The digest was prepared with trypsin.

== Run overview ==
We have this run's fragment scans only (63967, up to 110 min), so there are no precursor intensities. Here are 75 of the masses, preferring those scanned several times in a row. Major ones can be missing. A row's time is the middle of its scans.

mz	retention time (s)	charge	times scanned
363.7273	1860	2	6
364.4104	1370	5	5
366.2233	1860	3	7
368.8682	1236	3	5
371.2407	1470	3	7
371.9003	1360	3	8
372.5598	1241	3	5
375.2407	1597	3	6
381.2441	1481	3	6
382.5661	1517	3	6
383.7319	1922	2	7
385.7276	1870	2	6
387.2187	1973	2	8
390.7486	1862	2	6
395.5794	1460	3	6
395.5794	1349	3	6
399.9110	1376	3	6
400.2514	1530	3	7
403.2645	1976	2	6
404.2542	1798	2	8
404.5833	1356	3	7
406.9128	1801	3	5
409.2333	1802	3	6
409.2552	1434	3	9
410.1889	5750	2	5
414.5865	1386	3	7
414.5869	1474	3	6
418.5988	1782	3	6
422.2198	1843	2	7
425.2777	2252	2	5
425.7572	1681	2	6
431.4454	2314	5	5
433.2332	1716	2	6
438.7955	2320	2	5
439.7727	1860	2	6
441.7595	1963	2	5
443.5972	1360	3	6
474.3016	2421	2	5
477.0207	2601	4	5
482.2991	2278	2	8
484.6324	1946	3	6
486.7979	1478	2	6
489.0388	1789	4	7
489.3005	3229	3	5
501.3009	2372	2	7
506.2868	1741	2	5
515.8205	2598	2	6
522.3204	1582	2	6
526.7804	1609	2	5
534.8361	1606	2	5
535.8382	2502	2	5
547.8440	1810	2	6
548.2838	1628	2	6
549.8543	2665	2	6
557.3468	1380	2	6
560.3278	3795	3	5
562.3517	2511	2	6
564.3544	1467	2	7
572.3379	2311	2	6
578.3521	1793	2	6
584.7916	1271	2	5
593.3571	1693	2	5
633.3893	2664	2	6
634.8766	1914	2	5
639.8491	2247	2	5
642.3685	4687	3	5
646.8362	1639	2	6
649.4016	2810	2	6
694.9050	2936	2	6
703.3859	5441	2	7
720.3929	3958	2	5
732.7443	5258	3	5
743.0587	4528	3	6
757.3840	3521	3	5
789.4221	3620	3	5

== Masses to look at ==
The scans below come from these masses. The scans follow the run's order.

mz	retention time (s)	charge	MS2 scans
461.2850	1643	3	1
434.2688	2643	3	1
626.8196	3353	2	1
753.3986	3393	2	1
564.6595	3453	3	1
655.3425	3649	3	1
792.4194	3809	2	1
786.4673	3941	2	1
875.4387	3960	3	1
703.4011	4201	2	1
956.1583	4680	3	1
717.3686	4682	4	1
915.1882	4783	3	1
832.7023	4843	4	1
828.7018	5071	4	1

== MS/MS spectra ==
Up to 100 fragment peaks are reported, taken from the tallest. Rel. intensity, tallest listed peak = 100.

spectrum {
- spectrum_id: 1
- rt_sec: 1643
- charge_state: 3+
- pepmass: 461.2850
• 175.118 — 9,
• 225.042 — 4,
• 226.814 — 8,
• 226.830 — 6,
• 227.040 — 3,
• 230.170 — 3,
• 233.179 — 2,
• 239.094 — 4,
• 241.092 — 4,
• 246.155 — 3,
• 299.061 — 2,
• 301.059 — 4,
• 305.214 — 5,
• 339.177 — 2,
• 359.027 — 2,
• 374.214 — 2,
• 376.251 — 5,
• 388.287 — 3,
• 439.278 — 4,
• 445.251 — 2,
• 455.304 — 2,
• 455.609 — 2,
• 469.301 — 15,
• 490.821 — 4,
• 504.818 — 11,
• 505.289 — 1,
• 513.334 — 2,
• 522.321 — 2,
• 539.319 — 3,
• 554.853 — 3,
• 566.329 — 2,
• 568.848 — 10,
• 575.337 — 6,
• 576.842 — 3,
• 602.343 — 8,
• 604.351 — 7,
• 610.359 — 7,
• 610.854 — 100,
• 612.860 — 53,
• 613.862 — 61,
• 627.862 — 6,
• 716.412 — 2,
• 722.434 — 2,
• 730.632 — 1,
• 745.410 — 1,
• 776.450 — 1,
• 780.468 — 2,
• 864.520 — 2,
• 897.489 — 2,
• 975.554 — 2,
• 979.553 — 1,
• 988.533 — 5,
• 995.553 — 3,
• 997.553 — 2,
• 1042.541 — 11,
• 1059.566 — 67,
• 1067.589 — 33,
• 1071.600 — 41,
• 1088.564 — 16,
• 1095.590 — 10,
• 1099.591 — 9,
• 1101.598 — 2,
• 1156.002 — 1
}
Peptide: (tmtpro)-AEK(tmtpro)AQAR (high, 90%)
Ion assignments:
mz,ion
175.118,y1
246.155,y2
305.214,intact tag
374.214,y3
376.251,b1
439.278,y5++
445.251,y4
455.609,precursor-NH3+++
469.301,b3++
504.818,b4++
505.289,b2
568.848,b5++

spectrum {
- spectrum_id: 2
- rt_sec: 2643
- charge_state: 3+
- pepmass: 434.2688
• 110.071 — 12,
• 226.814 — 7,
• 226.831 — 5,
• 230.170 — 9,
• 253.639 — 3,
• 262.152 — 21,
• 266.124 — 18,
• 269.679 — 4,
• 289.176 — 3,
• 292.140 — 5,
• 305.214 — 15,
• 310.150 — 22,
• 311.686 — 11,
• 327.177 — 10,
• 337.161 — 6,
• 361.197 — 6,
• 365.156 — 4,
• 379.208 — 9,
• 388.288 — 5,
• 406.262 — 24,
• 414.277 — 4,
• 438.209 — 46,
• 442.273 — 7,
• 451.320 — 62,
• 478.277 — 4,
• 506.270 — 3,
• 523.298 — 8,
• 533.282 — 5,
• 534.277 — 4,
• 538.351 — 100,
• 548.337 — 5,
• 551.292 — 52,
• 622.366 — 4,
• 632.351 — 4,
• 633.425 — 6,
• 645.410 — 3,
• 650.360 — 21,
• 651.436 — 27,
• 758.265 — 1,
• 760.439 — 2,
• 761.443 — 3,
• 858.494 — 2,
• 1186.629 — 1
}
Peptide: TAHQLVLSK(tmtpro) (very high, 99%)
Ion assignments:
mz,ion
110.071,imm. H
266.124,internal HQ
269.679,y2++
292.140,b3-H2O
305.214,intact tag
310.150,b3
337.161,internal AHQ
379.208,internal HQL
438.209,b4
451.320,y1
478.277,internal HQLV
523.298,a5
533.282,b5-H2O
538.351,y2
551.292,b5
622.366,a6
632.351,b6-H2O
633.425,y3-H2O
650.360,b6
651.436,y3

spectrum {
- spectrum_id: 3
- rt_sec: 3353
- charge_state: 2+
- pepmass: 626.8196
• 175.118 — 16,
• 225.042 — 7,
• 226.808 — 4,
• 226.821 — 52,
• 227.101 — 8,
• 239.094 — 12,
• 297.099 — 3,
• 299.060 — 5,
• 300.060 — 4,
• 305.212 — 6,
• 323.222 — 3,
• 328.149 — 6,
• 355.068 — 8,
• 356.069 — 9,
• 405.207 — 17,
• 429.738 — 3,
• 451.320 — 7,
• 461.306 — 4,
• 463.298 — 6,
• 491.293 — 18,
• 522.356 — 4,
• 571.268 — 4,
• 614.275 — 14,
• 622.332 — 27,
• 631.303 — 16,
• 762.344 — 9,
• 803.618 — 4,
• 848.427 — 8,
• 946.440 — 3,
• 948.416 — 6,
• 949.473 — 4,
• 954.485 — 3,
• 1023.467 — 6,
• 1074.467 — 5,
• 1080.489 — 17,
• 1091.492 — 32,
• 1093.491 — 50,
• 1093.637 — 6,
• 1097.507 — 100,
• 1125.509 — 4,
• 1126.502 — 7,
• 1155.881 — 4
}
Peptide: (tmtpro)-WMPETER (very high, 99%)
Ion assignments:
mz,ion
175.118,y1
305.212,intact tag
328.149,internal PET
405.207,y3
463.298,a1
491.293,b1
614.275,y5-NH3
622.332,b2
631.303,y5
762.344,y6
848.427,b4
949.473,b5

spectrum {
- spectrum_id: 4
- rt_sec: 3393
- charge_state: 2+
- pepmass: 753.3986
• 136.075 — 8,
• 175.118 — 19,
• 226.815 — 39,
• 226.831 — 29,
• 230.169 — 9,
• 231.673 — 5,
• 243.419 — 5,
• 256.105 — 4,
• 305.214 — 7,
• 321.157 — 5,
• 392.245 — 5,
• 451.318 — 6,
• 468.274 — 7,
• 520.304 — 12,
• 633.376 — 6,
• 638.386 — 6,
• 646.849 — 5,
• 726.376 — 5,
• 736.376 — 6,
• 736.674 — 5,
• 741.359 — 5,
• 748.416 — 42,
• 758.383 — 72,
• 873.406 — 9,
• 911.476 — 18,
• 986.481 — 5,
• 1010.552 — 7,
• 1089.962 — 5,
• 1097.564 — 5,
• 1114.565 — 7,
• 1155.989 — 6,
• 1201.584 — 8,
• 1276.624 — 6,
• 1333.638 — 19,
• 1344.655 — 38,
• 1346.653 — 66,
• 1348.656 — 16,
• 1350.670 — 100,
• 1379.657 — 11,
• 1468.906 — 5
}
Peptide: (tmtpro)-SQLDYVSAYR (very high, 99%)
Ion assignments:
mz,ion
136.075,imm. Y
175.118,y1
305.214,intact tag
321.157,y2-NH3
392.245,b1
520.304,b2
741.359,y6-NH3
748.416,b4
758.383,y6
873.406,y7
911.476,b5
986.481,y8
1010.552,b6
1097.564,b7
1114.565,y9

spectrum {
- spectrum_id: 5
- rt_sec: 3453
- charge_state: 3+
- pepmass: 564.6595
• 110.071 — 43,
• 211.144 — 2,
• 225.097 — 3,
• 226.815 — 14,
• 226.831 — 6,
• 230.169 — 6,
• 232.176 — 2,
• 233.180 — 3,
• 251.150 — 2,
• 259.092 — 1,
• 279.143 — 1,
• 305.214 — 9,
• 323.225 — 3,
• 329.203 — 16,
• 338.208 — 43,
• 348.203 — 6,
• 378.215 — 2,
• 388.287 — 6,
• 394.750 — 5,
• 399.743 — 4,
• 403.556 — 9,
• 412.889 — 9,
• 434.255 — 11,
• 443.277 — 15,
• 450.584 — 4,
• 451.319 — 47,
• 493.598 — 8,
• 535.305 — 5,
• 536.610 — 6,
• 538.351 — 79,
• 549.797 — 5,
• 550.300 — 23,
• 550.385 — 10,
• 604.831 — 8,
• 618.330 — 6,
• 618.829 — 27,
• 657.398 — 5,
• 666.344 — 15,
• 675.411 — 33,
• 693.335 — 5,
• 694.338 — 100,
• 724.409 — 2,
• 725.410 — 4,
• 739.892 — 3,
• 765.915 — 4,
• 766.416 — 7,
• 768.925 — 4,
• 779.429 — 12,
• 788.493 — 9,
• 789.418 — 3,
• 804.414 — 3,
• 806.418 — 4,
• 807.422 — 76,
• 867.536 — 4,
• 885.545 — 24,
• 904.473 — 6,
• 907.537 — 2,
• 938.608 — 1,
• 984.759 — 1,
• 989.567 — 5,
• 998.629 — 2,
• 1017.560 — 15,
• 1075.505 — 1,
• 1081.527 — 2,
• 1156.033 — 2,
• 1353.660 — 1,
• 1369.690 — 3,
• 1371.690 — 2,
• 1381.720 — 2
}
Peptide: (tmtpro)-EEMIPLHSK(tmtpro) (very high, 99%)
Ion assignments:
mz,ion
110.071,imm. H
211.144,internal IP
225.097,internal HS
251.150,internal LH
305.214,intact tag
329.203,y3-H2O++
338.208,y3++
348.203,internal PLH
394.750,y4++
434.255,b1
443.277,y5++
451.319,y1
535.305,a2
538.351,y2
657.398,y3-H2O
666.344,a3
675.411,y3
694.338,b3
779.429,a4
788.493,y4
789.418,b4-H2O
807.422,b4
867.536,y5-H2O
885.545,y5
904.473,b5
989.567,a6
998.629,y6
1017.560,b6

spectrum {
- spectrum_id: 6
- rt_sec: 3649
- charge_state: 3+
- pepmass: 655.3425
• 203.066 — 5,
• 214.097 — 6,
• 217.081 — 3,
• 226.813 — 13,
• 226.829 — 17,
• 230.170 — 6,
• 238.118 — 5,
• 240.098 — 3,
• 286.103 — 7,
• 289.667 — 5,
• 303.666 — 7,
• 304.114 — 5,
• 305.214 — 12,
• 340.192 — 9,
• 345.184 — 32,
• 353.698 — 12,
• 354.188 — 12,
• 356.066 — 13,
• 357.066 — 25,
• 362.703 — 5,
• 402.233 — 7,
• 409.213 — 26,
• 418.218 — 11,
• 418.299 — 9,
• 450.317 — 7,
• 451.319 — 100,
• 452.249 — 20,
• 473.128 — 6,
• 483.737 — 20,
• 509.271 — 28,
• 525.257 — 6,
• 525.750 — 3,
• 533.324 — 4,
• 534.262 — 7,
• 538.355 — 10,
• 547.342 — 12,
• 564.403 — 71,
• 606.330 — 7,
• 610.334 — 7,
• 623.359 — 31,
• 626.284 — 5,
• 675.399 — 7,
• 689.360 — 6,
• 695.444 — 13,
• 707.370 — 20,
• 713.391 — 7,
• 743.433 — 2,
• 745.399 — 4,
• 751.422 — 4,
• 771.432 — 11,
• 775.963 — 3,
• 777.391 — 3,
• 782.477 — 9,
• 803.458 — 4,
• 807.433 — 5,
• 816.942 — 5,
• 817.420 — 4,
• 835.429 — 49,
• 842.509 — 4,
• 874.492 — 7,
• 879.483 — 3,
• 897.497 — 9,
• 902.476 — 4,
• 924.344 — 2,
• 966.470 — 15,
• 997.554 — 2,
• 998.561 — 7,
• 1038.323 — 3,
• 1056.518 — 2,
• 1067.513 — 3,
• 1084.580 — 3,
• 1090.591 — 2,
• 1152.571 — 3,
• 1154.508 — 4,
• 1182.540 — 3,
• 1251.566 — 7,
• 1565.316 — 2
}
Peptide: (tmtpro)-M(ox)GPTQMTDSMIK(tmtpro) (very high, 99%)
Ion assignments:
mz,ion
203.066,internal DS
217.081,internal TD
286.103,internal TDS-H2O
304.114,internal TDS
305.214,intact tag
451.319,y1
452.249,b1
509.271,b2
564.403,y2
689.360,b4-H2O
695.444,y3
707.370,b4
771.432,b5-CH4SO
782.477,y4
807.433,a5
817.420,b5-H2O
835.429,b5
879.483,y5-H2O
897.497,y5
902.476,b6-CH4SO
966.470,b6
1067.513,b7
1182.540,b8
1251.566,b9-H2O

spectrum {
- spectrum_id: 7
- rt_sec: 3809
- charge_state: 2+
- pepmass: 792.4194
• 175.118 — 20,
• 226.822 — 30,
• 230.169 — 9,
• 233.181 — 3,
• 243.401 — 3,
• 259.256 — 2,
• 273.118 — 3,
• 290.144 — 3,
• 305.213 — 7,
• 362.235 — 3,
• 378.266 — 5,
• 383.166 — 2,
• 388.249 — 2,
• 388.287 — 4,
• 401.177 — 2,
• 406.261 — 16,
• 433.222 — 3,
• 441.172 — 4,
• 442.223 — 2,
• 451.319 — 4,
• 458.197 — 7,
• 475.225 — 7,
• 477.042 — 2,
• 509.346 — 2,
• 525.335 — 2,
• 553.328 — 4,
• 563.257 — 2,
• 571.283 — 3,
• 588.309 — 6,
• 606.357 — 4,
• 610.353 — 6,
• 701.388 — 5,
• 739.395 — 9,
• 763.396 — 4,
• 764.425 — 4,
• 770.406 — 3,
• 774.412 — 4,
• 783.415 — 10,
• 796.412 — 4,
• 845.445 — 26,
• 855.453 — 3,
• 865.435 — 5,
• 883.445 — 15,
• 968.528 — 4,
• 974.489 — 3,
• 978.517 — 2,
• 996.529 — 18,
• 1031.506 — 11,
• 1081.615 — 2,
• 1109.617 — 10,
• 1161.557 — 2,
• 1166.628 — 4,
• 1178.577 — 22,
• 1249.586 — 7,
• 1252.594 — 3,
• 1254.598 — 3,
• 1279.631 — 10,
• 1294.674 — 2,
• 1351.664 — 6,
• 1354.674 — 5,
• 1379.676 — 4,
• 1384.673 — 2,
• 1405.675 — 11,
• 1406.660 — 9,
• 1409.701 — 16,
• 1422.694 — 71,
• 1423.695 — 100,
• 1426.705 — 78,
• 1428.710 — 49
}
Peptide: (tmtpro)-TFGEGSLLGQDR (very high, 99%)
Ion assignments:
mz,ion
175.118,y1
273.118,y2-NH3
290.144,y2
305.213,intact tag
378.266,a1
401.177,y3-NH3
406.261,b1
458.197,y4-NH3
475.225,y4
525.335,a2
553.328,b2
571.283,y5-NH3
588.309,y5
610.353,b3
701.388,y6
739.395,b4
770.406,y7-H2O
783.415,precursor-H2O++
796.412,b5
845.445,y8
855.453,a6
865.435,b6-H2O
883.445,b6
968.528,a7
974.489,y9
978.517,b7-H2O
996.529,b7
1031.506,y10
1081.615,a8
1109.617,b8
1161.557,y11-NH3
1166.628,b9
1178.577,y11
1294.674,b10
1409.701,b11

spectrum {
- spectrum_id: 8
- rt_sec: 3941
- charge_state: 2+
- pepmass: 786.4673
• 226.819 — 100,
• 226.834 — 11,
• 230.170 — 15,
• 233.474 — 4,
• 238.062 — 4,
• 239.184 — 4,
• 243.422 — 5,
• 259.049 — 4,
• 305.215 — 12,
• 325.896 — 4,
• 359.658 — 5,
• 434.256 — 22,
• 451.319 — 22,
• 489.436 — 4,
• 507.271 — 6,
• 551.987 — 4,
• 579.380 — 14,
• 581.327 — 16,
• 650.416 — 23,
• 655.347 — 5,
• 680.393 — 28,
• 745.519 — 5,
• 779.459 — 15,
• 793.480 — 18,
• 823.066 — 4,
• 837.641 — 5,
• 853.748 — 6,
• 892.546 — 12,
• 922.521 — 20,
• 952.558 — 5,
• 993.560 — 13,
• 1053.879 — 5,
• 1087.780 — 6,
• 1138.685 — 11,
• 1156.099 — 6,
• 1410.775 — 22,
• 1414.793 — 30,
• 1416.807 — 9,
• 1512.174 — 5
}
Peptide: (tmtpro)-EFVIEAQK(tmtpro) (very high, 99%)
Ion assignments:
mz,ion
305.215,intact tag
434.256,b1
451.319,y1
579.380,y2
581.327,b2
650.416,y3
680.393,b3
779.459,y4
793.480,b4
892.546,y5
922.521,b5
993.560,b6
1138.685,y7

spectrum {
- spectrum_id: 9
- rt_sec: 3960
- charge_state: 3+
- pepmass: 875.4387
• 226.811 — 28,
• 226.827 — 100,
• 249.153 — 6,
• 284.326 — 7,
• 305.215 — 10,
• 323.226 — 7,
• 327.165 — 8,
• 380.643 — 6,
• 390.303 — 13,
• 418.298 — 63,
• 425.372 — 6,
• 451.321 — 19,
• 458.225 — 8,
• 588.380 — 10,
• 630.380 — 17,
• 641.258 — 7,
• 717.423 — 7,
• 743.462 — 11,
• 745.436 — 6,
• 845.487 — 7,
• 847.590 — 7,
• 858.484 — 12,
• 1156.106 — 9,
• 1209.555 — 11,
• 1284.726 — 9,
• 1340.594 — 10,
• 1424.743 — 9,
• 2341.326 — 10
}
Peptide: (tmtpro)-TWMGDEANMPQTLQEHK(tmtpro) (high, 90%)
Ion assignments:
mz,ion
305.215,intact tag
451.321,y1
588.380,y2
717.423,y3
845.487,y4
1209.555,b8
1284.726,y8
1340.594,b9

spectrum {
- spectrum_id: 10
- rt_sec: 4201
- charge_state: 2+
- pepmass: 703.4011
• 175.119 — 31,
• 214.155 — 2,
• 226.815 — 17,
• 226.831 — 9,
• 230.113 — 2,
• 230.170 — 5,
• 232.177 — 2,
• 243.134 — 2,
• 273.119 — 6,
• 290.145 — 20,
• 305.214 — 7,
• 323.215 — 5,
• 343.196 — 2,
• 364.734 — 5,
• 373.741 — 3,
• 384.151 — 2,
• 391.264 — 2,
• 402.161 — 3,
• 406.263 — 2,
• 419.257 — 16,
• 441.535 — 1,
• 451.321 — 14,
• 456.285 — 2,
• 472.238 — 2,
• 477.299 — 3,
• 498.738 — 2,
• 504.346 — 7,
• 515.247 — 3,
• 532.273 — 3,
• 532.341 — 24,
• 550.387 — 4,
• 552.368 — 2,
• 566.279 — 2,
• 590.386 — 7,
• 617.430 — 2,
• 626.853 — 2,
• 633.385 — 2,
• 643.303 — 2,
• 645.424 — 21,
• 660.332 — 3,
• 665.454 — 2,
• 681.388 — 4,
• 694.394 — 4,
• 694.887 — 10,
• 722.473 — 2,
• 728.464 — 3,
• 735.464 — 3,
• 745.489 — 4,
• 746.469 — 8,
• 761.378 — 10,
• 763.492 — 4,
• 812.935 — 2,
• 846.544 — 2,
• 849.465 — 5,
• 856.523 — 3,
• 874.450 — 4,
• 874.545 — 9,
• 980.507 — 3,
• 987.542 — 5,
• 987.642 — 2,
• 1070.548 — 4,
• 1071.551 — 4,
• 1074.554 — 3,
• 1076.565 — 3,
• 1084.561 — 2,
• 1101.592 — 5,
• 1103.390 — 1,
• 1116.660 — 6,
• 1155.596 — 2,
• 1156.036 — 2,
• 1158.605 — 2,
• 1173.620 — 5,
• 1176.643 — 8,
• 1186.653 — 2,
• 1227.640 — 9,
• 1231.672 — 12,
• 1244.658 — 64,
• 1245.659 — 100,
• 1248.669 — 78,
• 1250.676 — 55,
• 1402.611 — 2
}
Peptide: (tmtpro)-NLITQLEDR (very high, 99%)
Ion assignments:
mz,ion
175.119,y1
273.119,y2-NH3
290.145,y2
305.214,intact tag
343.196,internal ITQ
391.264,a1
402.161,y3-NH3
419.257,b1
472.238,internal TQLE
504.346,a2
515.247,y4-NH3
532.273,y4
532.341,b2
617.430,a3
643.303,y5-NH3
645.424,b3
660.332,y5
694.394,precursor-H2O++
694.887,precursor-NH3++
728.464,b4-H2O
746.469,b4
761.378,y6
856.523,b5-H2O
874.450,y7
874.545,b5
987.542,y8
1116.660,b7
1231.672,b8

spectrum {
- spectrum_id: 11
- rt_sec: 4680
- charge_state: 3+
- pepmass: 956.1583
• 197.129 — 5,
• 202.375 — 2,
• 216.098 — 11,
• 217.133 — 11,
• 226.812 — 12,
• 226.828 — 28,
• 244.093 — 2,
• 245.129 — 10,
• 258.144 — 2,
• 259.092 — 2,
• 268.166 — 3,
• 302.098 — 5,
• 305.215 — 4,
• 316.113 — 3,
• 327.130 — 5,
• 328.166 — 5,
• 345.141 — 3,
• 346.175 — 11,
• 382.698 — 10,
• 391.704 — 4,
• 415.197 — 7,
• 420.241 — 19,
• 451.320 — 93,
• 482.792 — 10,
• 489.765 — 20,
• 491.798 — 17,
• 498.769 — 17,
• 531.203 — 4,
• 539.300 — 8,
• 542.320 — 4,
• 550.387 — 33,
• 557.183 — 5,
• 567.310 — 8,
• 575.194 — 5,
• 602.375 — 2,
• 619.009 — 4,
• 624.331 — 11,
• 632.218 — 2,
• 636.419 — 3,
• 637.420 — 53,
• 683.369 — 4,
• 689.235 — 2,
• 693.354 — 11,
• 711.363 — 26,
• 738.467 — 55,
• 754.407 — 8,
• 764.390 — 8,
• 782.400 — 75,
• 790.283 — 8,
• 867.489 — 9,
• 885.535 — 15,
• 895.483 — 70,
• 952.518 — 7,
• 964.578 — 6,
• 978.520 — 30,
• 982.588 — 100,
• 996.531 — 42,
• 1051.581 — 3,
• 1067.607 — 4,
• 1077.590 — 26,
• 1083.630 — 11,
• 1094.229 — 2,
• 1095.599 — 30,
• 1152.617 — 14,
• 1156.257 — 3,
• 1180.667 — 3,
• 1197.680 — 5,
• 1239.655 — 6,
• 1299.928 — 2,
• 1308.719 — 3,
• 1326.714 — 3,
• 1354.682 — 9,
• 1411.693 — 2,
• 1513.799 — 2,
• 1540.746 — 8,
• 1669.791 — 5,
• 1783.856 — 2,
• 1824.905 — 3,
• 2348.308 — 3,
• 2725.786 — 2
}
Peptide: (tmtpro)-DFGSAITVGSDGEENTPFTSVK(tmtpro) (very high, 99%)
Ion assignments:
mz,ion
216.098,internal NT
217.133,internal PF-CO
244.093,internal EN
245.129,internal PF
258.144,internal TVG
259.092,internal EE
302.098,internal DGE
305.215,intact tag
316.113,internal GEE
327.130,internal ENT-H2O
328.166,internal TPF-H2O
345.141,internal ENT
346.175,internal TPF
420.241,b1
451.320,y1
482.792,y6-H2O++
491.798,y6++
542.320,y7++
550.387,y2
567.310,b2
624.331,b3
637.420,y3
683.369,a4
693.354,b4-H2O
711.363,b4
738.467,y4
754.407,a5
764.390,b5-H2O
782.400,b5
867.489,a6
885.535,y5
895.483,b6
964.578,y6-H2O
978.520,b7-H2O
982.588,y6
996.531,b7
1067.607,a8
1077.590,b8-H2O
1083.630,y7
1095.599,b8
1152.617,b9
1197.680,y8
1239.655,b10
1308.719,y9-H2O
1326.714,y9
1354.682,b11
1411.693,b12
1540.746,b13
1669.791,b14

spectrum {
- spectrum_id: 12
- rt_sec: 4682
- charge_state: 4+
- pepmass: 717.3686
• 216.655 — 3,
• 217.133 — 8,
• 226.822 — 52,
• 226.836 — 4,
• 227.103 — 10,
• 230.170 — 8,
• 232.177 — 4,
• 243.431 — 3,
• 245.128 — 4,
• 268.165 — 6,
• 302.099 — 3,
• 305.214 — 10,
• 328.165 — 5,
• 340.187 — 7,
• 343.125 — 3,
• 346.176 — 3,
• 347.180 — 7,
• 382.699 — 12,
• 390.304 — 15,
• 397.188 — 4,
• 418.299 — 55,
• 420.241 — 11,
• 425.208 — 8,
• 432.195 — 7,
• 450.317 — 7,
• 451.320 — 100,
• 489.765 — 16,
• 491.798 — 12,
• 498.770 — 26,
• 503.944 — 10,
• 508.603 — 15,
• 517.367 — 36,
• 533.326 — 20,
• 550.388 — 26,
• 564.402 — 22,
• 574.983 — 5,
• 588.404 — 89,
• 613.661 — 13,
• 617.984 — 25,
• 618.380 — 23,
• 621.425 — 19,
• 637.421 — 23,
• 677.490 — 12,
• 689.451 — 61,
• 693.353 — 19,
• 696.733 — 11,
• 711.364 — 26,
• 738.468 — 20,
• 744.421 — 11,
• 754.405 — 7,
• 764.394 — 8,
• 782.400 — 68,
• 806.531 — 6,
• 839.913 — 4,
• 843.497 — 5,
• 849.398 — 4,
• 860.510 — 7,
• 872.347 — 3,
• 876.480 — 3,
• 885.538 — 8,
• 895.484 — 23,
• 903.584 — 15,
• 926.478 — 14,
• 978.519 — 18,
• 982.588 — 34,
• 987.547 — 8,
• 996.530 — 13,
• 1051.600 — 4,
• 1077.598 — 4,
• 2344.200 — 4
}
Same neutral mass as scan 11, at another charge and at about the same time. The peaks in common include scan 11's b7, y1, y2, y3, y4, y5, y6 and y6++.
Peptide: (tmtpro)-DFGSAITVGSDGEENTPFTSVK(tmtpro) (very high, 99%)
Ion assignments:
mz,ion
302.099,internal DGE
305.214,intact tag
328.165,internal TPF-H2O
346.176,internal TPF
420.241,b1
451.320,y1
491.798,y6++
550.388,y2
637.421,y3
693.353,b4-H2O
711.364,b4
738.468,y4
754.405,a5
764.394,b5-H2O
782.400,b5
885.538,y5
895.484,b6
978.519,b7-H2O
982.588,y6
996.530,b7
1077.598,b8-H2O

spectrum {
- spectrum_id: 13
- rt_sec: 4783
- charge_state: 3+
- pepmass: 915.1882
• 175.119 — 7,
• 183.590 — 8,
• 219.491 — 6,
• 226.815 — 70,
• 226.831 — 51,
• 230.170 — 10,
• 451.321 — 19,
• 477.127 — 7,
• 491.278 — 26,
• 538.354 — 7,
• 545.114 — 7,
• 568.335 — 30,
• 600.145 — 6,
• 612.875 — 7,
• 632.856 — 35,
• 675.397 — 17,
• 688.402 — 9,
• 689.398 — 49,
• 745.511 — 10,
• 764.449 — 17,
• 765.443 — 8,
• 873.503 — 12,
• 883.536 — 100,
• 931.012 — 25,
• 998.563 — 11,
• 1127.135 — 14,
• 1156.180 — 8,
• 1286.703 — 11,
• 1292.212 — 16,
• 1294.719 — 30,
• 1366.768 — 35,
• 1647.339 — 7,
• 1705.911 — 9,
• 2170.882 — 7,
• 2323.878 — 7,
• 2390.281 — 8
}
Peptide: (tmtpro)-GEPK(tmtpro)DELPTGIDPLTLNAVR (high, 90%)
Ion assignments:
mz,ion
175.119,y1
491.278,b2
568.335,b5++
632.856,b6++
689.398,b7++
873.503,b11++
883.536,y8
931.012,b12++
998.563,y9
1127.135,y18++
1366.768,y13
1705.911,y16-H2O

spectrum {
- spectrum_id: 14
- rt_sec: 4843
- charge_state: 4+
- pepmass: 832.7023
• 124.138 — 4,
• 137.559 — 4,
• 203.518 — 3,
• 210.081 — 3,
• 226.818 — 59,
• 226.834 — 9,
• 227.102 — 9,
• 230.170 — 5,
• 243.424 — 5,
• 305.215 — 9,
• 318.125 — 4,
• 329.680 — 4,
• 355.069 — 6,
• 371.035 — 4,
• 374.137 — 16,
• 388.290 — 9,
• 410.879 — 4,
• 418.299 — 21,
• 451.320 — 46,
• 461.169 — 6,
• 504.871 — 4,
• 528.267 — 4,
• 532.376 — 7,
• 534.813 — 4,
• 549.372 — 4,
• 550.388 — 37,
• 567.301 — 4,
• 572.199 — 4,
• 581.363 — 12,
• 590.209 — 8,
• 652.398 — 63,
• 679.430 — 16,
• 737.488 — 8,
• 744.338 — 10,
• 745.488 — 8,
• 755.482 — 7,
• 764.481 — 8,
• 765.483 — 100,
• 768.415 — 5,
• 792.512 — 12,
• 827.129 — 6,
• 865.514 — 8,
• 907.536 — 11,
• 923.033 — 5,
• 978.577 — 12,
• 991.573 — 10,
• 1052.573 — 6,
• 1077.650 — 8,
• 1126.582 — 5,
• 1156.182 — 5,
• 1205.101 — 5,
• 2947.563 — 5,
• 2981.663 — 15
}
Peptide: (tmtpro)-IYALPEM(ox)SEEDGYK(tmtpro)VADLEVK(tmtpro) (very high, 99%)
Ion assignments:
mz,ion
227.102,internal PE
305.215,intact tag
374.137,internal PEM(ox)
418.299,b1
451.320,y1
461.169,internal PEM(ox)S
532.376,y2-H2O
550.388,y2
581.363,b2
590.209,internal PEM(ox)SE
652.398,b3
679.430,y3
737.488,a4
755.482,y8++
765.483,b4
768.415,internal DGYK(tmtpro)
792.512,y4
865.514,y10++
907.536,y5
923.033,y11++
978.577,y6
991.573,b6
1077.650,y7

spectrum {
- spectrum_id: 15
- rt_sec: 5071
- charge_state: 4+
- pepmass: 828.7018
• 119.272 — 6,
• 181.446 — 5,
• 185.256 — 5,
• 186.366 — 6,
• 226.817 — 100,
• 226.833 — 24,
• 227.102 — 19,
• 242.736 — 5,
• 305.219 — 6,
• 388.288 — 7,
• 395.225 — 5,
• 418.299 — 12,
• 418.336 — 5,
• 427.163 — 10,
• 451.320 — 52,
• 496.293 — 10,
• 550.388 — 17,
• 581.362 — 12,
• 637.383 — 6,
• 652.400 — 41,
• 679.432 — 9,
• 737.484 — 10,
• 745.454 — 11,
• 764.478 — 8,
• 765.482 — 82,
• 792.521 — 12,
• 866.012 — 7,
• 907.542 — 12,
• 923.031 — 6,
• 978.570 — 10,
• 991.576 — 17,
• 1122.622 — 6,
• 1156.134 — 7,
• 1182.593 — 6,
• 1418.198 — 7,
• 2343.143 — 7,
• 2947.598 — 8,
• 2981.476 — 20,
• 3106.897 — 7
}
Compared with scan 14, this peptide measures about 16.00 Da lighter. Recurring here: that scan's b6, y1, y2, y3, y4, y5, y6 and y11++.
Peptide: (tmtpro)-IYALPEMSEEDGYK(tmtpro)VADLEVK(tmtpro) (very high, 99%)
Ion assignments:
mz,ion
227.102,internal PE
418.299,b1
451.320,y1
550.388,y2
581.362,b2
652.400,b3
679.432,y3
737.484,a4
765.482,b4
792.521,y4
907.542,y5
923.031,y11++
978.570,y6
991.576,b6
1122.622,b7

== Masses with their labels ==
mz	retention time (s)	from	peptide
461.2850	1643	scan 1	(tmtpro)-AEK(tmtpro)AQAR
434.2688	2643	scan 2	TAHQLVLSK(tmtpro)
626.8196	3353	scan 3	(tmtpro)-WMPETER
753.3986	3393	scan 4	(tmtpro)-SQLDYVSAYR
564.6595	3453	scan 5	(tmtpro)-EEMIPLHSK(tmtpro)
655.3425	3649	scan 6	(tmtpro)-M(ox)GPTQMTDSMIK(tmtpro)
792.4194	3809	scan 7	(tmtpro)-TFGEGSLLGQDR
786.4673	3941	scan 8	(tmtpro)-EFVIEAQK(tmtpro)
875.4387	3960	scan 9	(tmtpro)-TWMGDEANMPQTLQEHK(tmtpro)
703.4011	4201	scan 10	(tmtpro)-NLITQLEDR
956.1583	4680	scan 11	(tmtpro)-DFGSAITVGSDGEENTPFTSVK(tmtpro)
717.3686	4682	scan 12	(tmtpro)-DFGSAITVGSDGEENTPFTSVK(tmtpro)
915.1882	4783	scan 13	(tmtpro)-GEPK(tmtpro)DELPTGIDPLTLNAVR
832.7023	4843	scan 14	(tmtpro)-IYALPEM(ox)SEEDGYK(tmtpro)VADLEVK(tmtpro)
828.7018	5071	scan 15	(tmtpro)-IYALPEMSEEDGYK(tmtpro)VADLEVK(tmtpro)